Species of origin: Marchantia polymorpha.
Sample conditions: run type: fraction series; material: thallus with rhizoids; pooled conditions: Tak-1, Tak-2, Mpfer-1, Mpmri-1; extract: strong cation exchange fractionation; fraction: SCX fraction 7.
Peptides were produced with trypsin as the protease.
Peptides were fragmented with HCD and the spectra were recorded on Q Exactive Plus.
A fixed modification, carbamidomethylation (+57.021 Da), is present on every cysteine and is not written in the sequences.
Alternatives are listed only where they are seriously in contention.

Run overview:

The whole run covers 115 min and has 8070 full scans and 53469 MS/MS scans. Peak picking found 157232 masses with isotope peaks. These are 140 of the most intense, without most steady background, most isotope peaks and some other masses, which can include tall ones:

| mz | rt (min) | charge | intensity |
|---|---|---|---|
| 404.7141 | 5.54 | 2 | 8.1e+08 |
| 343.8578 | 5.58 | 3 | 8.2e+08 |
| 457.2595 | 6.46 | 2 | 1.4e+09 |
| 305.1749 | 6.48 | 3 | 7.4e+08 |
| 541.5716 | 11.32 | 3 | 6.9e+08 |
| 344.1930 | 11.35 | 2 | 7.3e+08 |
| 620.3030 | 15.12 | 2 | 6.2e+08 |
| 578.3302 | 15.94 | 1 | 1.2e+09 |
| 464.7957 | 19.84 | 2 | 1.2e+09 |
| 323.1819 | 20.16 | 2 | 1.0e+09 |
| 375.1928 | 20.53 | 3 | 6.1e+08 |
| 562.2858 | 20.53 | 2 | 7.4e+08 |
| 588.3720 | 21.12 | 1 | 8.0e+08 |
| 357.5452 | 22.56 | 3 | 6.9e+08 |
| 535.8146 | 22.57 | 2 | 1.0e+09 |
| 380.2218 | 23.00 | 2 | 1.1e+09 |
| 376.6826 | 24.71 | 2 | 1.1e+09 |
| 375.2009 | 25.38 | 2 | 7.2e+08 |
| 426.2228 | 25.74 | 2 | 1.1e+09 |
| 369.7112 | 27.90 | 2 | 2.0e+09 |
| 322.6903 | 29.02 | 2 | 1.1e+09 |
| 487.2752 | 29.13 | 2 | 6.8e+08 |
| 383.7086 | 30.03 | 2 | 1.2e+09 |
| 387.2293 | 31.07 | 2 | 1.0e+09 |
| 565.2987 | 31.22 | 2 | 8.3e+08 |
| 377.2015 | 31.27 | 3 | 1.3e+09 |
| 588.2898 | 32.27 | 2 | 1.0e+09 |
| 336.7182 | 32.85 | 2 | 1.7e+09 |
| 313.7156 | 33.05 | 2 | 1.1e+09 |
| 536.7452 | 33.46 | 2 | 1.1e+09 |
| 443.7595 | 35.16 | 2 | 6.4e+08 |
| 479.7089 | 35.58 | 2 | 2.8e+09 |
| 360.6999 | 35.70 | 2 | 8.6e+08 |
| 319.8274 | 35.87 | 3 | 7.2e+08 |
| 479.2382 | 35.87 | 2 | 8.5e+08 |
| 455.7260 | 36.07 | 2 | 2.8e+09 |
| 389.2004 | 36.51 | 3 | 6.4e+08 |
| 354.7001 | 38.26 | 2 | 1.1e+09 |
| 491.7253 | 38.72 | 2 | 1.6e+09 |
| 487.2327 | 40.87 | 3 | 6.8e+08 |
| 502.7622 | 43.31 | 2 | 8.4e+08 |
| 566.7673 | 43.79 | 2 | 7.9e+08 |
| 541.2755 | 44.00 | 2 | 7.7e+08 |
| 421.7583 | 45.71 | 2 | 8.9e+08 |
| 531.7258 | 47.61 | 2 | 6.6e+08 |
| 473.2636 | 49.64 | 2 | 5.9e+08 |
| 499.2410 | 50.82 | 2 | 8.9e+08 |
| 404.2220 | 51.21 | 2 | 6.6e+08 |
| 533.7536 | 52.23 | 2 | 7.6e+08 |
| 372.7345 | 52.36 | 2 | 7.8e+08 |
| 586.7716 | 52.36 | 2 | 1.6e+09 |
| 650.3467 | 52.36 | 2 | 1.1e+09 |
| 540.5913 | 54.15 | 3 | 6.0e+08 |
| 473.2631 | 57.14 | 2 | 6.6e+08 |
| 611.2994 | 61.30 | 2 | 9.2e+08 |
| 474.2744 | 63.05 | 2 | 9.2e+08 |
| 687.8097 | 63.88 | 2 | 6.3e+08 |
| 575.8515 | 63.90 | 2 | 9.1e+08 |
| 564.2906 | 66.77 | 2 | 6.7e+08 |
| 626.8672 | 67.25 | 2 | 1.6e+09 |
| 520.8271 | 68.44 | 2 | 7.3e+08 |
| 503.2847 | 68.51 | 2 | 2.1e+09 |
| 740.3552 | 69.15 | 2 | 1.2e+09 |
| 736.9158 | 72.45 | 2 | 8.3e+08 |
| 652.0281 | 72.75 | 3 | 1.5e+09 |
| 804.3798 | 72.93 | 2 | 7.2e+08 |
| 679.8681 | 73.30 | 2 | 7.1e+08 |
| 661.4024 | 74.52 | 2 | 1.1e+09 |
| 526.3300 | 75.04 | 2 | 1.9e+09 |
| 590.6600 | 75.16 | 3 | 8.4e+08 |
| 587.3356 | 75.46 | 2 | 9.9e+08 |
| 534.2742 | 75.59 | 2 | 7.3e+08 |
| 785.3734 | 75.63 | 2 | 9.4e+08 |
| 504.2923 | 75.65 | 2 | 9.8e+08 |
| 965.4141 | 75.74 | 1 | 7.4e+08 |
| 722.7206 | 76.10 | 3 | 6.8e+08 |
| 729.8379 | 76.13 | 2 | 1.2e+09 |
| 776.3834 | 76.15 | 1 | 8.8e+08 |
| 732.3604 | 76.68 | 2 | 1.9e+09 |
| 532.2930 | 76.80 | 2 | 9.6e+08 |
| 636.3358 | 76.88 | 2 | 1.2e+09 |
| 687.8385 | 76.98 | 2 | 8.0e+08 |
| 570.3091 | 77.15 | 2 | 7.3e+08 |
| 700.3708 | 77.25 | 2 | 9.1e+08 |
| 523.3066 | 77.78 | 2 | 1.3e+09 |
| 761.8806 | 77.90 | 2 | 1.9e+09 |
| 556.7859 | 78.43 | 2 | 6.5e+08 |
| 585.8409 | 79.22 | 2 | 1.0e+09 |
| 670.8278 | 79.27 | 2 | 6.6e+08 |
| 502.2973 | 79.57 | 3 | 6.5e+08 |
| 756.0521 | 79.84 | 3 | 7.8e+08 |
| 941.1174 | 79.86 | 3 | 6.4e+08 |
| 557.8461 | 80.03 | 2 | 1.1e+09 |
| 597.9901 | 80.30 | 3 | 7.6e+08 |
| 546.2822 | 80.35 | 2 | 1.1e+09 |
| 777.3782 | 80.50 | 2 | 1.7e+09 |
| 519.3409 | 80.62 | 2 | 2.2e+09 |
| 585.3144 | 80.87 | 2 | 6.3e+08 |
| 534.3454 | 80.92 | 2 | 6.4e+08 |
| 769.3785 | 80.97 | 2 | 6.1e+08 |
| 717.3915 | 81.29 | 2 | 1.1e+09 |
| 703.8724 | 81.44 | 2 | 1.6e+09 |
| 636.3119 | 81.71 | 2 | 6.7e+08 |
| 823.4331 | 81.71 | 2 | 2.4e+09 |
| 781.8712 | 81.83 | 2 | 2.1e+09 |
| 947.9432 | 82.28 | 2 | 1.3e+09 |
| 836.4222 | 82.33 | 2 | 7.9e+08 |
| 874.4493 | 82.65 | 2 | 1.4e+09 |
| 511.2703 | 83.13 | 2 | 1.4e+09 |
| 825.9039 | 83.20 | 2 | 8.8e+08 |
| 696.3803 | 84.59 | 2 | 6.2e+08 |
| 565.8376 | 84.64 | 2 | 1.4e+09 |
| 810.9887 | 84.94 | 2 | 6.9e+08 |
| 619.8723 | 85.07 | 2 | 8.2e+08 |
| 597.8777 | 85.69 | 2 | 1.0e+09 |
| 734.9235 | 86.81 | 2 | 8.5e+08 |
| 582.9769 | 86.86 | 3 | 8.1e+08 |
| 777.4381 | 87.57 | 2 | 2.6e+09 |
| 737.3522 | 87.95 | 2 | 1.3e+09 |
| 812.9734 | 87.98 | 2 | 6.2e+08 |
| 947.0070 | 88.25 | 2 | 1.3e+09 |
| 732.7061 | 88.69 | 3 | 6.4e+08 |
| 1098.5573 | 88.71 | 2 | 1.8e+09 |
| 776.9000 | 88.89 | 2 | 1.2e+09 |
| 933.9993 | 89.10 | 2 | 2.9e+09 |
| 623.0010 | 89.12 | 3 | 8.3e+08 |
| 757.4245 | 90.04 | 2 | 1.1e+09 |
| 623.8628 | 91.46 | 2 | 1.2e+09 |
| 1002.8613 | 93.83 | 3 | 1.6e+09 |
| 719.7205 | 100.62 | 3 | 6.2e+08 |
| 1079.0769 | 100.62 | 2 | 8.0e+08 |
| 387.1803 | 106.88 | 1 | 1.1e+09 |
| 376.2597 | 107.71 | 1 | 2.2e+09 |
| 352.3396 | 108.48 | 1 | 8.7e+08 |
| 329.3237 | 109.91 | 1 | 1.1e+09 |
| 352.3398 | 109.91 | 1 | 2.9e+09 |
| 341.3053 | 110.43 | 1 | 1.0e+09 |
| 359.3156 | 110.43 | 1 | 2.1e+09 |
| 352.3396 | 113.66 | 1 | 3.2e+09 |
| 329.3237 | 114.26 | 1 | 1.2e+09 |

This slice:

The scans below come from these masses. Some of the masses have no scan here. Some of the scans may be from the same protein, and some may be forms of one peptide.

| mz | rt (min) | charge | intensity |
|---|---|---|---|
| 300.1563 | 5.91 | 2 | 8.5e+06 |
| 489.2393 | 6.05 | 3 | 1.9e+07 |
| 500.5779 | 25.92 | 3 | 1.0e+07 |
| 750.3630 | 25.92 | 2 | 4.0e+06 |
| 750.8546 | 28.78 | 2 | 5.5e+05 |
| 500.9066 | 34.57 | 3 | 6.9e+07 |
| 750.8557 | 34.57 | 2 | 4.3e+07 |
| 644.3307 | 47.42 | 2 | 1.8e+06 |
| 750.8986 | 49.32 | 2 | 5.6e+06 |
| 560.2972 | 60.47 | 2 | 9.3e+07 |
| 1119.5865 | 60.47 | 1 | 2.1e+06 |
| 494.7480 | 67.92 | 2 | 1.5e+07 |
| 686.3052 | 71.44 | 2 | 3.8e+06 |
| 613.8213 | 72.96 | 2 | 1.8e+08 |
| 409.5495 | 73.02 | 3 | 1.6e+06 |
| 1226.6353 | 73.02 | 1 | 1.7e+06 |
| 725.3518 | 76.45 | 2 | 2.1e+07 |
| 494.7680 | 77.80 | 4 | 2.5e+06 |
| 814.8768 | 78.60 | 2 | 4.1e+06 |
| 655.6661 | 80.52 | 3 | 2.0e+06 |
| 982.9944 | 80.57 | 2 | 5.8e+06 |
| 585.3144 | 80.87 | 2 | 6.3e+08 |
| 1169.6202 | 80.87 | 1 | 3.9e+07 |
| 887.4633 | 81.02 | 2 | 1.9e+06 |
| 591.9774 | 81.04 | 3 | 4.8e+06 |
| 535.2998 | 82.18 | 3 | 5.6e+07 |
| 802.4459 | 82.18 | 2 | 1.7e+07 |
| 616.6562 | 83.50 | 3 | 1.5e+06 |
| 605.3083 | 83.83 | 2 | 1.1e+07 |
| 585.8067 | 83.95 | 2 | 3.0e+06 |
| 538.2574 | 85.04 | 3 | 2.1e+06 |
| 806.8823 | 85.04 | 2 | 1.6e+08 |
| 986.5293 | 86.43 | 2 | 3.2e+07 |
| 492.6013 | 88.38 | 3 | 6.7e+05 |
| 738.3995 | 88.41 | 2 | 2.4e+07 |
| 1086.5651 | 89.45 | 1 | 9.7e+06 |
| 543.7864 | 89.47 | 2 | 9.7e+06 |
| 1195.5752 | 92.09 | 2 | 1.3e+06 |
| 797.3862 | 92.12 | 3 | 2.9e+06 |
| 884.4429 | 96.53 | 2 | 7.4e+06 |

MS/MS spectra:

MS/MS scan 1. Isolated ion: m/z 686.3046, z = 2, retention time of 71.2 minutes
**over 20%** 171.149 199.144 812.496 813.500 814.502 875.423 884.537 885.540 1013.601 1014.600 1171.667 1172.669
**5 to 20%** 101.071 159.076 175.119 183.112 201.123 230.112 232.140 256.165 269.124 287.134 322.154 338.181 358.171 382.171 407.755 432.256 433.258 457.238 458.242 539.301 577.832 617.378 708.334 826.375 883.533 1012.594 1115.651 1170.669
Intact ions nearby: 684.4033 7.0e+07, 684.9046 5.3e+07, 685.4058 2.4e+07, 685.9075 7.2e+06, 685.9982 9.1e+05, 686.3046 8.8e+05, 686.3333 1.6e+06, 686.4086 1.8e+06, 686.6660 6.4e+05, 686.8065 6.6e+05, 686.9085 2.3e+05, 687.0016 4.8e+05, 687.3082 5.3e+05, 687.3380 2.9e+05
Match: WYM[Oxidation]PPEVDYR
Match probability: 90%
Fragment assignments: y1 = 175.12, y2 = 338.18, y7 = 875.42, a2 = 322.15

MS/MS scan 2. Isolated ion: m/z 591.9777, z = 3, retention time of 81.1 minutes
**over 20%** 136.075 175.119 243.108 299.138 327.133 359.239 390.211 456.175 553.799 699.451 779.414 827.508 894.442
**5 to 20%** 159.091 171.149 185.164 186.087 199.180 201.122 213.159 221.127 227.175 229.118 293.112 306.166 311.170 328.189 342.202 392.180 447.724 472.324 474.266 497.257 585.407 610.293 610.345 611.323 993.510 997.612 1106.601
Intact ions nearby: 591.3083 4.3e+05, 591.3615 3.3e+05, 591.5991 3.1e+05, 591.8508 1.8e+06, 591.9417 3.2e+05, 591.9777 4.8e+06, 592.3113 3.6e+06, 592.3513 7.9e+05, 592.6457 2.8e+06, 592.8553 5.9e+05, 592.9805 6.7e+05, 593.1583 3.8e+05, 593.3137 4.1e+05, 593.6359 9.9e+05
Match: YYEVILVDPAHN[Deamidated]AIR
Match probability: 99%
Fragment assignments: y1 = 175.12, y3 = 359.24, y4 = 474.27, y5 = 611.32, y5^2 = 306.17, y7 = 779.41, y7^2 = 390.21, y8 = 894.44, y8^2 = 447.72, y9 = 993.51, y9^2 = 497.26, y10 = 1106.60, y10^2 = 553.80, y11^2 = 610.35, b2 = 327.13, b3 = 456.18, a2 = 299.14, int. VI-CO = 185.16, int. IL-CO = 199.18, int. EV-CO = 201.12, int. VI = 213.16, int. IL = 227.18, int. EV = 229.12, int. YE = 293.11, int. EVI = 342.20, int. YEV = 392.18, Imm-Y = 136.08

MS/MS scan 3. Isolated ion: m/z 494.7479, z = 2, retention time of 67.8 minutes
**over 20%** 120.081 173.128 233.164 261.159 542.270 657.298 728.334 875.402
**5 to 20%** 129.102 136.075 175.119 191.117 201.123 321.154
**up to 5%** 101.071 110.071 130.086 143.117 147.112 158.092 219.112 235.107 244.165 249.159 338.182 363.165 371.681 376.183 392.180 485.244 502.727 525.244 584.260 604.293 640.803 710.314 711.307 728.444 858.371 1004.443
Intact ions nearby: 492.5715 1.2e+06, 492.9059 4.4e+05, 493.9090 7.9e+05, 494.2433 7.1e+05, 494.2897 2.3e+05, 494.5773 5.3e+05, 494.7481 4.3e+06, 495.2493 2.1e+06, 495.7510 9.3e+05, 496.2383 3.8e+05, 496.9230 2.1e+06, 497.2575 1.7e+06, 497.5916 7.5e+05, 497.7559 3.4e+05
Match: IFADGFYR
Match probability: 99%
Fragment assignments: y1 = 175.12, y2 = 338.18, y4 = 542.27, y5 = 657.30, y6 = 728.33, y7 = 875.40, b2 = 261.16, y1-NH3 = 158.09, y2-NH3 = 321.15, y4-NH3 = 525.24, y6-NH3 = 711.31, y7-NH3 = 858.37, a2 = 233.16, int. FA-CO = 191.12, int. FA = 219.11, Imm-F = 120.08, Imm-Y = 136.08

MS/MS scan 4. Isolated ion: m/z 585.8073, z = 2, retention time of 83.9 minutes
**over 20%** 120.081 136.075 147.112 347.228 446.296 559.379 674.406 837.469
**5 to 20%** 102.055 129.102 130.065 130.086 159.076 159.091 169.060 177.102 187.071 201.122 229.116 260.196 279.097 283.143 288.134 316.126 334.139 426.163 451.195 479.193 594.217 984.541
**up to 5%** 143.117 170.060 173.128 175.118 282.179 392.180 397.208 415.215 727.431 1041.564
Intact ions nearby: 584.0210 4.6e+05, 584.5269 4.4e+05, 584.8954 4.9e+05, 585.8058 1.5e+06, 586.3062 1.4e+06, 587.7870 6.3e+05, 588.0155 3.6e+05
Match: EGFYN[Deamidated]IVSLK
Match probability: 99%
Fragment assignments: y1 = 147.11, y2 = 260.20, y3 = 347.23, y4 = 446.30, y5 = 559.38, y6 = 674.41, y7 = 837.47, y8 = 984.54, y9 = 1041.56, b2 = 187.07, b3 = 334.14, y1-H2O = 129.10, y1-NH3 = 130.09, b2-H2O = 169.06, b3-H2O = 316.13, b4-H2O = 479.19, b5-H2O = 594.22, a1 = 102.06, a2 = 159.08, int. SL-CO = 173.13, int. SL = 201.12, int. N[Deamidated]I = 229.12, int. YN[Deamidated] = 279.10, int. YN[Deamidated]I = 392.18, int. N[Deamidated]IVS = 415.22, int. FYN[Deamidated] = 426.16, Imm-F = 120.08, Imm-Y = 136.08

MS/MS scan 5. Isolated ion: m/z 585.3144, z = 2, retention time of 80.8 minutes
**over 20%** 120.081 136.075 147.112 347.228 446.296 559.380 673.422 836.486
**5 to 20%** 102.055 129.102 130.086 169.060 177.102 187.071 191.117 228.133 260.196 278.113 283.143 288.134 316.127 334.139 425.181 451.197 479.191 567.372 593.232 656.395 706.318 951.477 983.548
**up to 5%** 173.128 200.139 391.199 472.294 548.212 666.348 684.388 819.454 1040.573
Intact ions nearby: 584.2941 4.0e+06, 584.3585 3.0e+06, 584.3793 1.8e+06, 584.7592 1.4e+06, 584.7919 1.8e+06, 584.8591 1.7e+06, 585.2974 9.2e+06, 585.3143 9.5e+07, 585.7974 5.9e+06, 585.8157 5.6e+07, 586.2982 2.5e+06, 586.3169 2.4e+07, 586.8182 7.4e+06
Compared with scan 4, the neutral mass is about 0.99 Da lighter. The peaks in common include scan 4's b2, b3, y1, y2, y3, y4 and y5. Moved by the same mass: scan 4's y6 to 673.42, y7 to 836.49, y8 to 983.55, y9 to 1040.57.
Match: EGFYNIVSLK
Match probability: 99%
Fragment assignments: y1 = 147.11, y2 = 260.20, y3 = 347.23, y4 = 446.30, y5 = 559.38, y6 = 673.42, y7 = 836.49, y8 = 983.55, y9 = 1040.57, b2 = 187.07, b3 = 334.14, y1-H2O = 129.10, y1-NH3 = 130.09, y6-NH3 = 656.40, y7-NH3 = 819.45, b2-H2O = 169.06, b3-H2O = 316.13, b4-H2O = 479.19, b5-H2O = 593.23, b6-H2O = 706.32, a1 = 102.06, int. NI-CO = 200.14, int. NI = 228.13, int. YN = 278.11, int. YNI = 391.20, int. FYN = 425.18, Imm-F = 120.08, Imm-Y = 136.08

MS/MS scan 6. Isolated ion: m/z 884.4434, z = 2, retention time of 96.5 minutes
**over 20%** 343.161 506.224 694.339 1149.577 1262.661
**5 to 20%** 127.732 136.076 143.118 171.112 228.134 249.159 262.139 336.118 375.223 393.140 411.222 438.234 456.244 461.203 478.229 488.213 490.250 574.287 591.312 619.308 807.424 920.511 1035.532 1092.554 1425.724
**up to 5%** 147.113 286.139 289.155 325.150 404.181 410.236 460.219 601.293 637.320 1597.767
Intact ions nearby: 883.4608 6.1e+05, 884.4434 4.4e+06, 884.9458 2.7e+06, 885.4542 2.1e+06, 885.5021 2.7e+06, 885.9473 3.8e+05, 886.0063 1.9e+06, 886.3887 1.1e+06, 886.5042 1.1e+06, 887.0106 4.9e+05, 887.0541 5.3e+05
Match: GLGDYIGGDLLGFDLDK
Match probability: 99%
Fragment assignments: y1 = 147.11, y2 = 262.14, y3 = 375.22, y4 = 490.25, y5 = 637.32, y6 = 694.34, y7 = 807.42, y8 = 920.51, y9 = 1035.53, y10 = 1092.55, y11 = 1149.58, y12 = 1262.66, y13 = 1425.72, y15 = 1597.77, b2 = 171.11, b3 = 228.13, b4 = 343.16, b5 = 506.22, b6 = 619.31, b4-H2O = 325.15, b5-H2O = 488.21, b6-H2O = 601.29, a2 = 143.12, a5 = 478.23, a6 = 591.31, int. LGD = 286.14, int. GDY = 336.12, Imm-Y = 136.08

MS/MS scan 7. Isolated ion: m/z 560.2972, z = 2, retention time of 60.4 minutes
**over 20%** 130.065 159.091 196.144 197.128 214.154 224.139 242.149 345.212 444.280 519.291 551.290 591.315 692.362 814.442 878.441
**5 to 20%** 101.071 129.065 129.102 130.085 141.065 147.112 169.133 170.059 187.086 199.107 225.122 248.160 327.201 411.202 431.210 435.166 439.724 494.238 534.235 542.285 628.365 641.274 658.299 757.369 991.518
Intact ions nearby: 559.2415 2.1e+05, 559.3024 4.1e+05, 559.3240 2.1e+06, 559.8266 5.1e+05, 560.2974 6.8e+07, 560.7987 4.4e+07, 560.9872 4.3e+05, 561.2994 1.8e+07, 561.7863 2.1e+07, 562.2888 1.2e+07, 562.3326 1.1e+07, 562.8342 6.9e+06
Match: QLWTM[Oxidation]VPTK
Match probability: 99%
Fragment assignments: y1 = 147.11, y2 = 248.16, y3 = 345.21, y4 = 444.28, y5 = 591.32, y6 = 692.36, y7 = 878.44, y7^2 = 439.72, y8 = 991.52, b2 = 242.15, y1-H2O = 129.10, y1-NH3 = 130.09, y3-H2O = 327.20, y6-CH4SO = 628.37, y7-CH4SO = 814.44, y7-NH3^2 = 431.21, b2-H2O = 224.14, b2-NH3 = 225.12, b3-NH3 = 411.20, b5-H2O = 658.30, b6-H2O = 757.37, a1 = 101.07, a2 = 214.15, prec-H2O^2 = 551.29, int. VP-CO = 169.13, int. VP = 197.13, int. PT = 199.11, int. WTM[Oxidation] = 435.17, int. WTM[Oxidation]V = 534.24, Imm-W = 159.09

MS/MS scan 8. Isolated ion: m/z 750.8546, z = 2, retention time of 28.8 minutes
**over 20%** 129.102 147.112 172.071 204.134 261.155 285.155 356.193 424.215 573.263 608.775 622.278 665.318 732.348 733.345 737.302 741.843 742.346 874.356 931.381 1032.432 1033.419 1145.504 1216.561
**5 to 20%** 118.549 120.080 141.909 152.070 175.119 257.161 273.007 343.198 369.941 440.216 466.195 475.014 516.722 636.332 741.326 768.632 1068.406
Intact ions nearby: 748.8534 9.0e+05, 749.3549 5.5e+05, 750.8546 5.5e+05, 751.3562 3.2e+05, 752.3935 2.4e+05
Match: NGLALTGHN[Deamidated]SSSGER
Match probability: 99%
Fragment assignments: y1 = 175.12, y6 = 622.28, y7 = 737.30, y8 = 874.36, y9 = 931.38, y9^2 = 466.20, y10 = 1032.43, y10^2 = 516.72, y11 = 1145.50, y11^2 = 573.26, y12 = 1216.56, y12^2 = 608.78, y13^2 = 665.32, b2 = 172.07, b3 = 285.16, b4 = 356.19, b9^2 = 440.22, a3 = 257.16, prec-H2O^2 = 741.84, prec-NH3^2 = 742.35, int. ALTG = 343.20

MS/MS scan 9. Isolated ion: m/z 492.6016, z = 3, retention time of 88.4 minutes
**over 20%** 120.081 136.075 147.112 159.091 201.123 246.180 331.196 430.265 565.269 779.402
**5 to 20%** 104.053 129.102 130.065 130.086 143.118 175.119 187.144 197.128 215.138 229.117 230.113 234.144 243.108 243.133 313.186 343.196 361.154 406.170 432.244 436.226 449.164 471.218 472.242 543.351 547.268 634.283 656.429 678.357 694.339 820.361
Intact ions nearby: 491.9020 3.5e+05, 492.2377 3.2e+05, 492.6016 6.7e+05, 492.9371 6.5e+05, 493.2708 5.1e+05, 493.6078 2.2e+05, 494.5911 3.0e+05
Match: DLNQYWIIVPSK
Match probability: 99%
Fragment assignments: y1 = 147.11, y2 = 234.14, y3 = 331.20, y4 = 430.27, y5 = 543.35, y6 = 656.43, b2 = 229.12, b4 = 471.22, b5 = 634.28, b6 = 820.36, y1-H2O = 129.10, y1-NH3 = 130.09, y3-H2O = 313.19, a2 = 201.12, int. VP = 197.13, int. NQ = 243.11, int. NQY = 406.17, Imm-Y = 136.08, Imm-W = 159.09

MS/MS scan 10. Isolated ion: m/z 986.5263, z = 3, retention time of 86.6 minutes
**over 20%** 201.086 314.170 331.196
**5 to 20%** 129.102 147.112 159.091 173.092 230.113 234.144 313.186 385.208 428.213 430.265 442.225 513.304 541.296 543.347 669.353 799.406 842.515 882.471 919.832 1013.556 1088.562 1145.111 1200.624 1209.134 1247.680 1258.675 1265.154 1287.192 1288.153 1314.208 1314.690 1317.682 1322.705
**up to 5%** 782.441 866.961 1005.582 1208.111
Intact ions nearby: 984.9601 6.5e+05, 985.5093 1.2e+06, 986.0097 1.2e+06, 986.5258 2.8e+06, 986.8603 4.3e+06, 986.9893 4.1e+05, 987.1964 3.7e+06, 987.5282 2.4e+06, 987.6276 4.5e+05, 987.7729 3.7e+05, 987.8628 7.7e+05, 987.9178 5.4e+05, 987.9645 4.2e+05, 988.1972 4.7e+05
Relative to scan 9, this peptide measures about 1481.77 Da heavier. Recurring here: that scan's y1, y2, y3, y4 and y5.
Match: AEIAGVQLAEKDEKDLNQYWIIVPSK
Match probability: 99%
Fragment assignments: y1 = 147.11, y2 = 234.14, y3 = 331.20, y4 = 430.27, y5 = 543.35, y7 = 842.52, y8 = 1005.58, y10 = 1247.68, y14^2 = 866.96, y18^2 = 1088.56, y19^2 = 1145.11, y20^2 = 1209.13, y21^2 = 1258.68, y22^2 = 1287.19, y23^2 = 1322.71, y24^3 = 919.83, b2 = 201.09, b3 = 314.17, b4 = 385.21, b5 = 442.23, b6 = 541.30, b7 = 669.35, b8 = 782.44, b15^2 = 799.41, b21^2 = 1208.11, b23^2 = 1314.21, y1-H2O = 129.10, y3-H2O = 313.19, y20-NH3^2 = 1200.62, a2 = 173.09, a6 = 513.30, Imm-W = 159.09

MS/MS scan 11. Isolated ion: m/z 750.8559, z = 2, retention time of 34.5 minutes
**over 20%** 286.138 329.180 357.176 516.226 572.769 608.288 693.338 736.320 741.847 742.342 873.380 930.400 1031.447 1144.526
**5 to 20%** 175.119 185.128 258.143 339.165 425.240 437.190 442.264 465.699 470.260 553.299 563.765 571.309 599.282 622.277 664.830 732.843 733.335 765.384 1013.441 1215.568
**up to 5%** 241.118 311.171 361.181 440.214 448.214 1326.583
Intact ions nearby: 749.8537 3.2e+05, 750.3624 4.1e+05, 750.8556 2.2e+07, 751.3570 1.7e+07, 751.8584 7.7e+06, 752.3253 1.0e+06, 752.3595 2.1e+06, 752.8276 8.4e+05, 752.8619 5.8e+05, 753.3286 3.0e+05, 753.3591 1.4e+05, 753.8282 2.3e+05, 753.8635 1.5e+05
The same precursor as scan 8, but 6 min later. A modification may sit on another residue here, which would move the fragments between the two sites. The peaks in common include scan 8's b9^2, y1 and y6.
Match: N[Deamidated]GLALTGHNSSSGER
Match probability: 99%
Fragment assignments: y1 = 175.12, y3 = 361.18, y4 = 448.21, y6 = 622.28, y7 = 736.32, y8 = 873.38, y8^2 = 437.19, y9 = 930.40, y9^2 = 465.70, y10 = 1031.45, y10^2 = 516.23, y11 = 1144.53, y11^2 = 572.77, y12 = 1215.57, y12^2 = 608.29, y13^2 = 664.83, y14^2 = 693.34, b3 = 286.14, b4 = 357.18, b5 = 470.26, b6 = 571.31, b8 = 765.38, b9^2 = 440.21, b13^2 = 599.28, b14 = 1326.58, y10-H2O = 1013.44, y11-H2O^2 = 563.77, b4-H2O = 339.17, b6-H2O = 553.30, a3 = 258.14, a4 = 329.18, a5 = 442.26, prec-H2O^2 = 741.85, prec-NH3^2 = 742.34, int. LA = 185.13

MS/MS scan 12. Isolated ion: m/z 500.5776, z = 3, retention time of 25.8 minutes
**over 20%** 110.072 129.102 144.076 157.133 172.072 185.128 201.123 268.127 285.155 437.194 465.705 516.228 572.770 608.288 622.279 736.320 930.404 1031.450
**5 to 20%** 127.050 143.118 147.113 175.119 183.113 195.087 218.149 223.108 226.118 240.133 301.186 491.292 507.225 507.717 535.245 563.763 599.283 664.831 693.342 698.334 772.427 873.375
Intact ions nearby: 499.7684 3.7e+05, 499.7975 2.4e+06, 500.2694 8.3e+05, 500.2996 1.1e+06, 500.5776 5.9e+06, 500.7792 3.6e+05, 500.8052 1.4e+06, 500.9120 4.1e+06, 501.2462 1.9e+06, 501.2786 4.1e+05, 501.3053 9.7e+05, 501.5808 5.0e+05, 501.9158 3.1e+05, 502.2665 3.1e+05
Against scan 8, this peptide measures about 0.98 Da lighter. Recurring here: that scan's b2, b3, y1 and y6. Moved by the same mass, divided by the ion's charge: scan 8's y7 to 736.32, y8 to 873.38, y9 to 930.40, y9^2 to 465.71, y10 to 1031.45.
Match: NGLALTGHNSSSGER
Match probability: 99%
Fragment assignments: y1 = 175.12, y5 = 535.25, y5^2 = 268.13, y6 = 622.28, y7 = 736.32, y8 = 873.38, y8^2 = 437.19, y9 = 930.40, y9^2 = 465.71, y10 = 1031.45, y10^2 = 516.23, y11^2 = 572.77, y12^2 = 608.29, y13^2 = 664.83, y14^2 = 693.34, b2 = 172.07, b3 = 285.16, y10-H2O^2 = 507.23, y10-NH3^2 = 507.72, y11-H2O^2 = 563.76, y12-H2O^2 = 599.28, a2 = 144.08, int. LA-CO = 157.13, int. LA = 185.13, int. GH = 195.09, Imm-H = 110.07

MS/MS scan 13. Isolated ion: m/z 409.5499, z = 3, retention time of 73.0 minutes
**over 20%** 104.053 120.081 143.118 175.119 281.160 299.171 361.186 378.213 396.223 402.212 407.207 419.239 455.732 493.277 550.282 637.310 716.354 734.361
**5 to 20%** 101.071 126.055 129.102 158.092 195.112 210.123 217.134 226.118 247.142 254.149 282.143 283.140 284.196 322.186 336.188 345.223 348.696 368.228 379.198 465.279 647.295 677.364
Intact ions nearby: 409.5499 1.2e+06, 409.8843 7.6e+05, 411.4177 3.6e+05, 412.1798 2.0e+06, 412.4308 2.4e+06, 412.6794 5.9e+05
Match: QGIPPPSMPFR
Match probability: 99%
Fragment assignments: y1 = 175.12, y2 = 322.19, y3 = 419.24, y3^2 = 210.12, y4 = 550.28, y5 = 637.31, y6 = 734.36, b3 = 299.17, b4 = 396.22, b5 = 493.28, b7 = 677.36, y3-NH3 = 402.21, y6-H2O = 716.35, y7-H2O^2 = 407.21, y8-H2O^2 = 455.73, b3-H2O = 281.16, b3-NH3 = 282.14, b4-H2O = 378.21, b4-NH3 = 379.20, a1 = 101.07, a2 = 158.09, a4 = 368.23, a5 = 465.28, int. PP = 195.11, Imm-M = 104.05, Imm-F = 120.08

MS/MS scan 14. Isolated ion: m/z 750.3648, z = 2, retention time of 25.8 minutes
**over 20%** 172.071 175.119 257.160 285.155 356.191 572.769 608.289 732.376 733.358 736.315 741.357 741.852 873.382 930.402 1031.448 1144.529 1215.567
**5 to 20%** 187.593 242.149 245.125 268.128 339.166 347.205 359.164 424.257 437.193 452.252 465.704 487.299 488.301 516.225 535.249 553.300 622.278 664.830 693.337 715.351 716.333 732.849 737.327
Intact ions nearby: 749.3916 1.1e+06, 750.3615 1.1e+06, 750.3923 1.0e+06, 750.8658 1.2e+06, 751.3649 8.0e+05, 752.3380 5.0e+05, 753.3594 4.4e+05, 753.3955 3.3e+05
Same neutral mass as scan 12, in a different charge state and at about the same time. The peaks in common include that scan's y9, y9^2, y10, y10^2, y11^2, y12^2, y13^2 and y14^2.
Match: NGLALTGHNSSSGER
Match probability: 99%
Fragment assignments: y1 = 175.12, y5 = 535.25, y6 = 622.28, y7 = 736.32, y8 = 873.38, y8^2 = 437.19, y9 = 930.40, y9^2 = 465.70, y10 = 1031.45, y10^2 = 516.23, y11 = 1144.53, y11^2 = 572.77, y12 = 1215.57, y12^2 = 608.29, y13^2 = 664.83, y14^2 = 693.34, b2 = 172.07, b3 = 285.16, b4 = 356.19, b3-NH3 = 268.13, b4-NH3 = 339.17, b5-NH3 = 452.25, b6-NH3 = 553.30, a3 = 257.16, prec-H2O^2 = 741.36, prec-NH3^2 = 741.85, int. GLA = 242.15

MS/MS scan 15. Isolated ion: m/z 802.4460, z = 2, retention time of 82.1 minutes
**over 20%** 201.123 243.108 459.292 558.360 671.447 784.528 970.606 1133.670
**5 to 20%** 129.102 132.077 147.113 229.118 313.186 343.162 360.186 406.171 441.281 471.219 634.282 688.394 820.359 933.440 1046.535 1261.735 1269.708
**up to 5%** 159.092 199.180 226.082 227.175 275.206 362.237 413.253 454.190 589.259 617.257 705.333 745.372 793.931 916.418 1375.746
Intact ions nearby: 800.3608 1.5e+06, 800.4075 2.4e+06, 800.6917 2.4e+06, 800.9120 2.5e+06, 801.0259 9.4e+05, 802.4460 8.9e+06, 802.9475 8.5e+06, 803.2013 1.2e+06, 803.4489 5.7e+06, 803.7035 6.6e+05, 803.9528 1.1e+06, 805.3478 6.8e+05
Compared with scan 9, the neutral mass is about 128.09 Da heavier. The peaks in common include that scan's b2, b4, b5, b6 and y1. Moved by the same mass: that scan's y2 to 362.24 (y3 here), y3 to 459.29 (y4 here), y4 to 558.36 (y5 here), y5 to 671.45 (y6 here), y6 to 784.53 (y7 here).
Match: DLNQYWIIVPSKK
Match probability: 99%
Fragment assignments: y1 = 147.11, y2 = 275.21, y3 = 362.24, y4 = 459.29, y5 = 558.36, y6 = 671.45, y7 = 784.53, y8 = 970.61, y9 = 1133.67, y10 = 1261.74, y11^2 = 688.39, b2 = 229.12, b3 = 343.16, b4 = 471.22, b5 = 634.28, b6 = 820.36, b7 = 933.44, b8 = 1046.54, y1-H2O = 129.10, y4-H2O = 441.28, b4-NH3 = 454.19, b5-NH3 = 617.26, b7-NH3 = 916.42, a2 = 201.12, prec-NH3^2 = 793.93, int. II-CO = 199.18, int. II = 227.18, int. NQ = 243.11, int. PSK = 313.19, int. NQY = 406.17, int. WII = 413.25, Imm-W = 159.09

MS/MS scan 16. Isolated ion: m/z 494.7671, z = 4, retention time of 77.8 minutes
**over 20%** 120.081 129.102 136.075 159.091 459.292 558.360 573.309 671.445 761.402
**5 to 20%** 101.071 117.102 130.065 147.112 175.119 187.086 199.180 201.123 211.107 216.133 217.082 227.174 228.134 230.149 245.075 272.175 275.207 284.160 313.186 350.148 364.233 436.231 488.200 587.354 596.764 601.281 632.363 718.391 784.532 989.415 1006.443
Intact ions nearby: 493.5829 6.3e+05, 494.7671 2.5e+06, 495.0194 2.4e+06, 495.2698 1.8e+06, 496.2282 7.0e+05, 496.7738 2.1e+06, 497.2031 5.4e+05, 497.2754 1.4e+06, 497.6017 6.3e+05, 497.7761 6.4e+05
Relative to scan 15, this peptide measures about 372.16 Da heavier. Shared peaks include scan 15's y1, y2, y4, y5, y6 and y7. Shifted by that mass: scan 15's b2 to 601.28 (b5 here), b5 to 1006.44 (b8 here).
Match: DEKDLNQYWIIVPSKK
Match probability: 99%
Fragment assignments: y1 = 147.11, y2 = 275.21, y4 = 459.29, y4^2 = 230.15, y5 = 558.36, y6 = 671.45, y7 = 784.53, b2 = 245.08, b3^2 = 187.09, b4 = 488.20, b5 = 601.28, b8 = 1006.44, b9^2 = 596.76, y1-H2O = 129.10, b8-NH3 = 989.42, a2 = 217.08, int. II-CO = 199.18, int. SK = 216.13, int. II = 227.17, int. LN = 228.13, int. VPS = 284.16, int. PSK = 313.19, int. YW = 350.15, Imm-Q = 101.07, Imm-Y = 136.08, Imm-W = 159.09

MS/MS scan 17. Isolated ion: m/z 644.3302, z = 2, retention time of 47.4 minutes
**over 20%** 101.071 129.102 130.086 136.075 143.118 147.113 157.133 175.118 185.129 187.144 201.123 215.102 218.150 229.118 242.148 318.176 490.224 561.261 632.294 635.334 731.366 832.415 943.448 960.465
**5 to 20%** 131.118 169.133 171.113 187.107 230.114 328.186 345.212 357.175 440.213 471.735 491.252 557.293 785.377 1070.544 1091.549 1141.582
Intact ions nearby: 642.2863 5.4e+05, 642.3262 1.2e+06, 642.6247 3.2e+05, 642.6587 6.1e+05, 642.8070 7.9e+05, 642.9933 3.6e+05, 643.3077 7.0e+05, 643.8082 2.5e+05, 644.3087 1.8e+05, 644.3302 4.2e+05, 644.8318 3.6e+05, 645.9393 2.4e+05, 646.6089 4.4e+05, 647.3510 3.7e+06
Match: VDLQTVAAGDGNK
Match probability: 99%
Fragment assignments: y1 = 147.11, y3 = 318.18, y5 = 490.22, y6 = 561.26, y7 = 632.29, y8 = 731.37, y9 = 832.42, y10 = 960.47, b2 = 215.10, b3 = 328.19, b5 = 557.29, y1-H2O = 129.10, y1-NH3 = 130.09, y10-NH3 = 943.45, y10-H2O^2 = 471.74, a2 = 187.11, int. VA-CO = 143.12, int. VA = 171.11, int. TV = 201.12, int. DL = 229.12, int. QT = 230.11, int. LQ = 242.15, int. DLQ = 357.18, Imm-Q = 101.07

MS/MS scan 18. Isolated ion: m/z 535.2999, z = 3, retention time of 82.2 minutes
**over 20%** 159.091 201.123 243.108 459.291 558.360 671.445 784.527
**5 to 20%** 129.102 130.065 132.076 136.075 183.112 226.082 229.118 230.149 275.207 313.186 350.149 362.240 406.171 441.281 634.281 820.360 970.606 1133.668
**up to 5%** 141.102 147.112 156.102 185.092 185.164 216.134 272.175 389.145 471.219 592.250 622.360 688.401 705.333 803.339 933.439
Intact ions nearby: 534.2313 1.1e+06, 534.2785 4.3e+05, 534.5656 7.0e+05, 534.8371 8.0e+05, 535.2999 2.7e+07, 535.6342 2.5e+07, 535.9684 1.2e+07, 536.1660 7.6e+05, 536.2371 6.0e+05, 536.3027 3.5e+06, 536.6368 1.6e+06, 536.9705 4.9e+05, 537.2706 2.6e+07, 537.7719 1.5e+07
Same neutral mass as scan 15, in a different charge state and at about the same time. Shared peaks include that scan's y2, y3, y4, y5, y6, y7, y8 and y9.
Match: DLNQYWIIVPSKK
Match probability: 99%
Fragment assignments: y1 = 147.11, y2 = 275.21, y3 = 362.24, y4 = 459.29, y4^2 = 230.15, y5 = 558.36, y6 = 671.45, y7 = 784.53, y8 = 970.61, y9 = 1133.67, b2 = 229.12, b4 = 471.22, b5 = 634.28, b6 = 820.36, b7 = 933.44, y1-H2O = 129.10, y4-H2O = 441.28, y10-H2O^2 = 622.36, b6-NH3 = 803.34, a2 = 201.12, int. PS = 185.09, int. SK = 216.13, int. NQ = 243.11, int. PSK = 313.19, int. YW = 350.15, int. NQY = 406.17, int. NQYW = 592.25, Imm-Y = 136.08, Imm-W = 159.09

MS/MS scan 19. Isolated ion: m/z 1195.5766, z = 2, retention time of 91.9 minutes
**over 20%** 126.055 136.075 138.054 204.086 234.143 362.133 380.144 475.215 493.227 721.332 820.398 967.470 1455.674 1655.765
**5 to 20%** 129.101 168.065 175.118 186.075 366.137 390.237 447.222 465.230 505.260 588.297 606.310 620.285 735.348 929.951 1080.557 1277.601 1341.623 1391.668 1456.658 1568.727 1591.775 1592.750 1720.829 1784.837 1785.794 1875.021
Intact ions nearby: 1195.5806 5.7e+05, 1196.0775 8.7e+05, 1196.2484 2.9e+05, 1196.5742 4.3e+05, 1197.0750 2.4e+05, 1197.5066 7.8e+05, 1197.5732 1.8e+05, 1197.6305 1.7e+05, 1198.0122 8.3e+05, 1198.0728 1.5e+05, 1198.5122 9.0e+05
Match: ESYLIESLNM[Oxidation]NLFVTDDGVSK
Match probability: 99%
Fragment assignments: y2 = 234.14, y4 = 390.24, y5 = 505.26, y6 = 620.29, y7 = 721.33, y8 = 820.40, y9 = 967.47, y10 = 1080.56, y12 = 1341.62, y13 = 1455.67, y16 = 1784.84, b3 = 380.14, b4 = 493.23, b5 = 606.31, b6 = 735.35, y1-H2O = 129.10, y13-CH4SO = 1391.67, y16-CH4SO = 1720.83, b3-H2O = 362.13, b4-H2O = 475.22, b5-H2O = 588.30, a4 = 465.23, Imm-Y = 136.08

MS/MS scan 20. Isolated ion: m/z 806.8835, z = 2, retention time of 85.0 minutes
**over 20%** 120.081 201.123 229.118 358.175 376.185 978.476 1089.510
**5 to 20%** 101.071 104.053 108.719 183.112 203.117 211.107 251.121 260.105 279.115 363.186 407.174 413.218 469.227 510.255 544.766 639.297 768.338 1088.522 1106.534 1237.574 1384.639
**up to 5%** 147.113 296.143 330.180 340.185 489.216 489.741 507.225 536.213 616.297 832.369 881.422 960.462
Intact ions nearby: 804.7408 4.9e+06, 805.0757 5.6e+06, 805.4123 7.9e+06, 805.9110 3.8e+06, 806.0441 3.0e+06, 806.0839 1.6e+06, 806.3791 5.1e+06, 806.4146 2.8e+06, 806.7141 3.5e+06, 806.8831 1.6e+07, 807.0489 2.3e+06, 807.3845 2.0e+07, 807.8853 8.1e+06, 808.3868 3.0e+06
Match: EVFMQPLEEFSEK
Match probability: 99%
Fragment assignments: y1 = 147.11, y3 = 363.19, y4 = 510.26, y5 = 639.30, y6 = 768.34, y7 = 881.42, y8 = 978.48, y8^2 = 489.74, y9 = 1106.53, y10 = 1237.57, y11 = 1384.64, b2 = 229.12, b3 = 376.19, b4 = 507.23, y8-H2O = 960.46, y9-H2O = 1088.52, y9-NH3 = 1089.51, y9-H2O^2 = 544.77, b2-H2O = 211.11, b3-H2O = 358.18, b4-H2O = 489.22, a2 = 201.12, int. FM-CO = 251.12, int. MQ = 260.11, int. FM = 279.12, int. PLE = 340.19, int. FMQ = 407.17, int. PLEE = 469.23, int. PLEEF = 616.30, Imm-Q = 101.07, Imm-M = 104.05, Imm-F = 120.08

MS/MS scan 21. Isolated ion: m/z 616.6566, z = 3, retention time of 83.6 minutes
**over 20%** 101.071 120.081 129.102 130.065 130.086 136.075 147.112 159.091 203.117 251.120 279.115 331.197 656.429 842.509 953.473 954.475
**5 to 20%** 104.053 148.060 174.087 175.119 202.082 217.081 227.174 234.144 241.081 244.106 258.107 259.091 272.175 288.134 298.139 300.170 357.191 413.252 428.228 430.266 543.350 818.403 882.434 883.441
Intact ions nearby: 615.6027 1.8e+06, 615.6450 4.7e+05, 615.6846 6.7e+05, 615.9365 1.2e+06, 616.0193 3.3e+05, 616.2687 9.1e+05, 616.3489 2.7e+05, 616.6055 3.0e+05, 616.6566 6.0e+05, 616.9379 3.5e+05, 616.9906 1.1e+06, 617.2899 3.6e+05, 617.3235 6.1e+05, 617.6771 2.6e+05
Against scan 16, this peptide measures about 128.09 Da lighter. The peaks in common include that scan's y1. Shifted by that mass: that scan's y4 to 331.20 (y3 here), y5 to 430.27 (y4 here), y6 to 543.35 (y5 here), y7 to 656.43 (y6 here).
Match: DEKDLNQYWIIVPSK
Match probability: 99%
Fragment assignments: y1 = 147.11, y2 = 234.14, y3 = 331.20, y4 = 430.27, y5 = 543.35, y5^2 = 272.18, y6 = 656.43, y7 = 842.51, y1-H2O = 129.10, y1-NH3 = 130.09, y7-NH3^2 = 413.25, a2 = 217.08, Imm-Q = 101.07, Imm-Y = 136.08, Imm-W = 159.09

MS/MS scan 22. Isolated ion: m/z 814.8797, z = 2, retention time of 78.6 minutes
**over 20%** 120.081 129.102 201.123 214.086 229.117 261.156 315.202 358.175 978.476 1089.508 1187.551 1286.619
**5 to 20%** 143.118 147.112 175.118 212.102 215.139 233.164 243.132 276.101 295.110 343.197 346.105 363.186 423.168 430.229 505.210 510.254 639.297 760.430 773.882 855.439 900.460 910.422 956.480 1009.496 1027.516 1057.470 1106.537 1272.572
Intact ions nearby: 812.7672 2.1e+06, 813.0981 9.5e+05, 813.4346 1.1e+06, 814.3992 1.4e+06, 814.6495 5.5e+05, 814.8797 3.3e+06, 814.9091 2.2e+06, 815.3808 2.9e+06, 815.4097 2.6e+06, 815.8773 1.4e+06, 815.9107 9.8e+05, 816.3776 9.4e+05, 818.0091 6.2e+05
Against scan 20, this peptide measures about 15.99 Da heavier. Recurring here: that scan's b2, y1, y3, y4, y5, y8 and y9.
Match: EVFM[Oxidation]QPLEEFSEK
Match probability: 99%
Fragment assignments: y1 = 147.11, y3 = 363.19, y4 = 510.25, y5 = 639.30, y8 = 978.48, y9 = 1106.54, b2 = 229.12, y1-H2O = 129.10, y9-NH3 = 1089.51, b3-H2O = 358.18, b4-H2O = 505.21, a2 = 201.12, int. LE-CO = 215.14, int. LE = 243.13, int. M[Oxidation]Q = 276.10, int. FM[Oxidation] = 295.11, int. FM[Oxidation]Q = 423.17, Imm-F = 120.08

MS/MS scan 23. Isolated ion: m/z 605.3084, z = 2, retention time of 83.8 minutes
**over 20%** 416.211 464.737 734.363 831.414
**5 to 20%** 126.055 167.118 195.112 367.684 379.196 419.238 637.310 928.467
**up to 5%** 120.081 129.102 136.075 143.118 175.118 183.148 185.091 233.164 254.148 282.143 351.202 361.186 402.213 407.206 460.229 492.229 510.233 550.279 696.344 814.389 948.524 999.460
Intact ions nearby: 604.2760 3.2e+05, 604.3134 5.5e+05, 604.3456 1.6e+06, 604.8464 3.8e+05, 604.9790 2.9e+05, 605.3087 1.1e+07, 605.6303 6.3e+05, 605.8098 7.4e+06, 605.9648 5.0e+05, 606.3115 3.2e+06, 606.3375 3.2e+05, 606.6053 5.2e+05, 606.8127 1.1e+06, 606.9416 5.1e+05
Relative to scan 13, the neutral mass is about 17.03 Da lighter. Recurring here: scan 13's y1, y3, y4, y5 and y6. Moved by the same mass: that scan's b3 to 282.14, b4 to 379.20.
Match: [Gln->pyro-Glu]-QGIPPPSMPFR
Match probability: 99%
Fragment assignments: y1 = 175.12, y3 = 419.24, y4 = 550.28, y5 = 637.31, y6 = 734.36, y6^2 = 367.68, y7 = 831.41, y7^2 = 416.21, y8 = 928.47, y8^2 = 464.74, b3 = 282.14, b4 = 379.20, y3-NH3 = 402.21, y7-NH3 = 814.39, y7-H2O^2 = 407.21, b4-H2O = 361.19, a3 = 254.15, a4 = 351.20, int. PP-CO = 167.12, int. PS = 185.09, int. PP = 195.11, int. PPPSM = 510.23, Imm-F = 120.08

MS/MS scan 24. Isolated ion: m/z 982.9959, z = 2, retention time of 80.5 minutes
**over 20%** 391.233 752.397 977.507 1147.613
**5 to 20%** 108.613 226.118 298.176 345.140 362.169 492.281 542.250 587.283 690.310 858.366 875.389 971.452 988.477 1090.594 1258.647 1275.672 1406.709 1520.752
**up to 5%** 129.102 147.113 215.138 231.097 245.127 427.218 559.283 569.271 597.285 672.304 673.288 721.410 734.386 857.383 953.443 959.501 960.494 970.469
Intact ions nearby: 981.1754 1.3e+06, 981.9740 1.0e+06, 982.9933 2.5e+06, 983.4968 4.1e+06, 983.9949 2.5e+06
Match: LTTENMQGIPQPYTPFK
Match probability: 99%
Fragment assignments: y1 = 147.11, y3 = 391.23, y4 = 492.28, y6 = 752.40, y8 = 977.51, y9 = 1090.59, y10 = 1147.61, y11 = 1275.67, y12 = 1406.71, y13 = 1520.75, b2 = 215.14, b6 = 690.31, b8 = 875.39, b9 = 988.48, y1-H2O = 129.10, y6-H2O = 734.39, y8-H2O = 959.50, y11-NH3 = 1258.65, b3-H2O = 298.18, b4-H2O = 427.22, b5-NH3 = 542.25, b6-H2O = 672.30, b6-NH3 = 673.29, b8-H2O = 857.38, b8-NH3 = 858.37, b9-H2O = 970.47, b9-NH3 = 971.45, int. PQ = 226.12, int. TE = 231.10, int. PF = 245.13, int. TEN = 345.14, int. PYT = 362.17, int. PQPYT = 587.28

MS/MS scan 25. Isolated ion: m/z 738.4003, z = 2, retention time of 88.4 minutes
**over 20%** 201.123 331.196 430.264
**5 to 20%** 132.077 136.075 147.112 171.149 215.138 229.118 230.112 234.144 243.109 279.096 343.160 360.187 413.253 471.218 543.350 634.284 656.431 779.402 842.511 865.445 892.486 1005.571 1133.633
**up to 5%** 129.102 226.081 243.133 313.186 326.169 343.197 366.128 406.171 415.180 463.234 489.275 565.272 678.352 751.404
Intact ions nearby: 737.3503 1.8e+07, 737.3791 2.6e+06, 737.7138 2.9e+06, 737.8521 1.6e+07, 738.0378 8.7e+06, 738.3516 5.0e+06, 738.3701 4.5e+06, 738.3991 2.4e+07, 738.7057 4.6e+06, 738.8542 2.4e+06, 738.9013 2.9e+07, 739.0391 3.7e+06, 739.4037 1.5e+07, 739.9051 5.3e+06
The same neutral mass as scan 9, at another charge and at about the same time. The peaks in common include that scan's b4, b5, y1, y2, y3, y4, y5 and y6.
Match: DLNQYWIIVPSK
Match probability: 99%
Fragment assignments: y1 = 147.11, y2 = 234.14, y3 = 331.20, y4 = 430.26, y5 = 543.35, y6 = 656.43, y7 = 842.51, y8 = 1005.57, y9 = 1133.63, b2 = 229.12, b3 = 343.16, b4 = 471.22, b5 = 634.28, y1-H2O = 129.10, y3-H2O = 313.19, a2 = 201.12, int. NQ = 243.11, int. NQY = 406.17, int. WII = 413.25, int. YWI = 463.23, Imm-Y = 136.08

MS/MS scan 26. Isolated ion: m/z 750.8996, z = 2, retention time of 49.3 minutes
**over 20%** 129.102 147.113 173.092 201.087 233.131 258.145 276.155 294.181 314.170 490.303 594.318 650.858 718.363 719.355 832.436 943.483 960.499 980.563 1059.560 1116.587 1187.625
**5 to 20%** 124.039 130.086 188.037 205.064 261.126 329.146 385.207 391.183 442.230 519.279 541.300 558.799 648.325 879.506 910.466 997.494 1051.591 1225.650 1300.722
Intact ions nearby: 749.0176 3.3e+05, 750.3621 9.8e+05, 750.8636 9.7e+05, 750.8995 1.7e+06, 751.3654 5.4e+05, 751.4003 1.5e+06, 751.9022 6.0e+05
Relative to scan 10, this peptide measures about 1456.77 Da lighter. Recurring here: that scan's b2, b3, b4, b5, b6 and y1. Moved by the same mass, divided by the ion's charge: scan 10's y22^2 to 558.80 (y10^2 here), y23^2 to 594.32 (y11^2 here).
Match: AEIAGVQLAEKDEK
Match probability: 99%
Fragment assignments: y1 = 147.11, y2 = 276.16, y3 = 391.18, y4 = 519.28, y5 = 648.33, y6 = 719.36, y7 = 832.44, y8 = 960.50, y9 = 1059.56, y10 = 1116.59, y10^2 = 558.80, y11 = 1187.63, y11^2 = 594.32, y12 = 1300.72, y12^2 = 650.86, b2 = 201.09, b3 = 314.17, b4 = 385.21, b5 = 442.23, b6 = 541.30, b12 = 1225.65, y1-H2O = 129.10, y1-NH3 = 130.09, y2-H2O = 258.15, y8-NH3 = 943.48, a2 = 173.09

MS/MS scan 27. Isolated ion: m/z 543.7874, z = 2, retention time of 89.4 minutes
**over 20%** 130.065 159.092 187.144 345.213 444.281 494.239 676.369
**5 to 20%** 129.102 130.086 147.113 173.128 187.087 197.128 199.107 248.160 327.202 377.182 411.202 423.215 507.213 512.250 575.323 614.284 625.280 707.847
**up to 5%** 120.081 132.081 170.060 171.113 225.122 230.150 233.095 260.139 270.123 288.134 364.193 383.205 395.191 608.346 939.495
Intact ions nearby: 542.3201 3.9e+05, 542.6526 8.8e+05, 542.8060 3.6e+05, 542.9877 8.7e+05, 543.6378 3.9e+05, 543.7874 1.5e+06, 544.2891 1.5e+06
Compared with scan 7, this peptide measures about 33.02 Da lighter. Shared peaks include that scan's y1, y2, y3 and y4.
Match: [Gln->pyro-Glu]-QLWTMVPTK
Match probability: 99%
Fragment assignments: y1 = 147.11, y2 = 248.16, y3 = 345.21, y4 = 444.28, y5 = 575.32, y6 = 676.37, b2 = 225.12, b3 = 411.20, b4 = 512.25, y1-H2O = 129.10, y1-NH3 = 130.09, y2-H2O = 230.15, y3-H2O = 327.20, y7-NH3^2 = 423.22, b4-H2O = 494.24, b5-H2O = 625.28, a2 = 197.13, a3 = 383.21, int. PT-CO = 171.11, int. PT = 199.11, int. TM = 233.10, int. WT-CO = 260.14, int. WT-H2O = 270.12, int. WT = 288.13, Imm-W = 159.09

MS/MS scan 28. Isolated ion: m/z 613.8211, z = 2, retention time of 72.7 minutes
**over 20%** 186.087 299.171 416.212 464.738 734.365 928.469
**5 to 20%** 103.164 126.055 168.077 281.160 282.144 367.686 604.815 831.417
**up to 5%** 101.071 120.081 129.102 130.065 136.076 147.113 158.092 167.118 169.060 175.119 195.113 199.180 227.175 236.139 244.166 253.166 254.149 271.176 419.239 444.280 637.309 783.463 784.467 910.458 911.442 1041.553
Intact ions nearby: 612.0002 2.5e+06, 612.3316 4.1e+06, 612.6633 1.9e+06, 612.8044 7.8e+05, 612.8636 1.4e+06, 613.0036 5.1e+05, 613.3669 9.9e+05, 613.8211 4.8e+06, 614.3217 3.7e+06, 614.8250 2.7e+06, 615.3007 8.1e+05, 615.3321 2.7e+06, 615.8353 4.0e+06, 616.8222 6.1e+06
Same neutral mass as scan 13, in a different charge state and at about the same time. The peaks in common include scan 13's b3, y1, y3, y5 and y6.
Match: QGIPPPSMPFR
Match probability: 99%
Fragment assignments: y1 = 175.12, y3 = 419.24, y5 = 637.31, y6 = 734.37, y6^2 = 367.69, y7 = 831.42, y7^2 = 416.21, y8 = 928.47, y8^2 = 464.74, y9 = 1041.55, b2 = 186.09, b3 = 299.17, y8-H2O = 910.46, y8-NH3 = 911.44, b2-H2O = 168.08, b2-NH3 = 169.06, b3-H2O = 281.16, b3-NH3 = 282.14, a1 = 101.07, a2 = 158.09, a3 = 271.18, prec-H2O^2 = 604.82, int. PP-CO = 167.12, int. PP = 195.11, Imm-F = 120.08

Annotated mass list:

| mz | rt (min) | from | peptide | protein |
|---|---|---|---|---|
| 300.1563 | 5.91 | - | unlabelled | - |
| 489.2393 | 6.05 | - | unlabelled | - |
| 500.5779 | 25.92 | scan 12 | NGLALTGHNSSSGER | Ricin B lectin domain-containing protein (A0A176VUP4) |
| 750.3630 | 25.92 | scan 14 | NGLALTGHNSSSGER | Ricin B lectin domain-containing protein (A0A176VUP4) |
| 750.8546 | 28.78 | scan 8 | NGLALTGHN[Deamidated]SSSGER | Ricin B lectin domain-containing protein (A0A176VUP4) |
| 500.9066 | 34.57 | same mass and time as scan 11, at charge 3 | N[Deamidated]GLALTGHNSSSGER | Ricin B lectin domain-containing protein (A0A176VUP4) |
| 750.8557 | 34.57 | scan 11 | N[Deamidated]GLALTGHNSSSGER | Ricin B lectin domain-containing protein (A0A176VUP4) |
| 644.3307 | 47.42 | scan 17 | VDLQTVAAGDGNK | Ricin B lectin domain-containing protein (A0A176VUP4) |
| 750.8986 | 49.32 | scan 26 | AEIAGVQLAEKDEK | Ricin B lectin domain-containing protein (A0A176VUP4) |
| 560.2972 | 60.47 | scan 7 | QLWTM[Oxidation]VPTK | Ricin B lectin domain-containing protein (A0A176VUP4) |
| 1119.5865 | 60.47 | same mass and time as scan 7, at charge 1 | QLWTM[Oxidation]VPTK | Ricin B lectin domain-containing protein (A0A176VUP4) |
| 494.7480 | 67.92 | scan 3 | IFADGFYR | Ricin B lectin domain-containing protein (A0A176VUP4) |
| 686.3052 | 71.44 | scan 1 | WYM[Oxidation]PPEVDYR | NAD(P)H-quinone oxidoreductase subunit N, chloroplastic (A0A176W696) |
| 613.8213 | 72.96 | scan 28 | QGIPPPSMPFR | Ricin B lectin domain-containing protein (A0A176VUP4) |
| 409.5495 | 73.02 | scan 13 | QGIPPPSMPFR | Ricin B lectin domain-containing protein (A0A176VUP4) |
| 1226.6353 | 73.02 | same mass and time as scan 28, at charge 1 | QGIPPPSMPFR | Ricin B lectin domain-containing protein (A0A176VUP4) |
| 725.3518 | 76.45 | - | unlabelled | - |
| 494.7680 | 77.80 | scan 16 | DEKDLNQYWIIVPSKK | Ricin B lectin domain-containing protein (A0A176VUP4) |
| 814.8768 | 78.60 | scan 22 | EVFM[Oxidation]QPLEEFSEK | Ricin B lectin domain-containing protein (A0A176VUP4) |
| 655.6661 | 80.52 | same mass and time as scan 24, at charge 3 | LTTENMQGIPQPYTPFK | Ricin B lectin domain-containing protein (A0A176VUP4) |
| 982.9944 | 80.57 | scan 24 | LTTENMQGIPQPYTPFK | Ricin B lectin domain-containing protein (A0A176VUP4) |
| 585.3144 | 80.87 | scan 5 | EGFYNIVSLK | Ricin B lectin domain-containing protein (A0A176VUP4) |
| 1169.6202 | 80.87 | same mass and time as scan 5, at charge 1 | EGFYNIVSLK | Ricin B lectin domain-containing protein (A0A176VUP4) |
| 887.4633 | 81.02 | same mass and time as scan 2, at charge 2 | YYEVILVDPAHN[Deamidated]AIR | Ribosomal protein L15 (A0A176VJD1) |
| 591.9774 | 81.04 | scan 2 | YYEVILVDPAHN[Deamidated]AIR | Ribosomal protein L15 (A0A176VJD1) |
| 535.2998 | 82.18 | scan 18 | DLNQYWIIVPSKK | Ricin B lectin domain-containing protein (A0A176VUP4) |
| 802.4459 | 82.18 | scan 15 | DLNQYWIIVPSKK | Ricin B lectin domain-containing protein (A0A176VUP4) |
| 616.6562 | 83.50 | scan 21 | DEKDLNQYWIIVPSK | Ricin B lectin domain-containing protein (A0A176VUP4) |
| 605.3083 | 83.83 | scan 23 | [Gln->pyro-Glu]-QGIPPPSMPFR | Ricin B lectin domain-containing protein (A0A176VUP4) |
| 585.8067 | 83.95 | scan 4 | EGFYN[Deamidated]IVSLK | Ricin B lectin domain-containing protein (A0A176VUP4) |
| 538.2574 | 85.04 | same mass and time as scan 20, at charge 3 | EVFMQPLEEFSEK | Ricin B lectin domain-containing protein (A0A176VUP4) |
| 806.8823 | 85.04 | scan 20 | EVFMQPLEEFSEK | Ricin B lectin domain-containing protein (A0A176VUP4) |
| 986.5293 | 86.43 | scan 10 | AEIAGVQLAEKDEKDLNQYWIIVPSK | Ricin B lectin domain-containing protein (A0A176VUP4) |
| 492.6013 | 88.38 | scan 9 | DLNQYWIIVPSK | Ricin B lectin domain-containing protein (A0A176VUP4) |
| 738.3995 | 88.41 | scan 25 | DLNQYWIIVPSK | Ricin B lectin domain-containing protein (A0A176VUP4) |
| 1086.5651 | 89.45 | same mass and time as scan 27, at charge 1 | [Gln->pyro-Glu]-QLWTMVPTK | Ricin B lectin domain-containing protein (A0A176VUP4) |
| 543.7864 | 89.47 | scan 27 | [Gln->pyro-Glu]-QLWTMVPTK | Ricin B lectin domain-containing protein (A0A176VUP4) |
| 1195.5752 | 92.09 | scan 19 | ESYLIESLNM[Oxidation]NLFVTDDGVSK | Ricin B lectin domain-containing protein (A0A176VUP4) |
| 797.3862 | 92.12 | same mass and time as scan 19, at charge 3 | ESYLIESLNM[Oxidation]NLFVTDDGVSK | Ricin B lectin domain-containing protein (A0A176VUP4) |
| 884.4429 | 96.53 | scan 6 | GLGDYIGGDLLGFDLDK | NAD(P)H-quinone oxidoreductase subunit N, chloroplastic (A0A176W696) |

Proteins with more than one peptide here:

- Scans 1 and 6: 2 peptides of NAD(P)H-quinone oxidoreductase subunit N, chloroplastic (AXG93_2175s1320, A0A176W696). These scans cover residues 77-93 and 192-201 of its 299 residues.
- Scans 3, 4, 5, 7, 8, 9, 10, 11, 12, 13, 14, 15, 16, 17, 18, 19, 20, 21, 22, 23, 24, 25, 26, 27 and 28: 15 peptides of Ricin B lectin domain-containing protein (AXG93_4079s1000, A0A176VUP4). These scans cover residues 77-93, 136-190, 198-210, 237-247 and 290-337 of its 393 residues.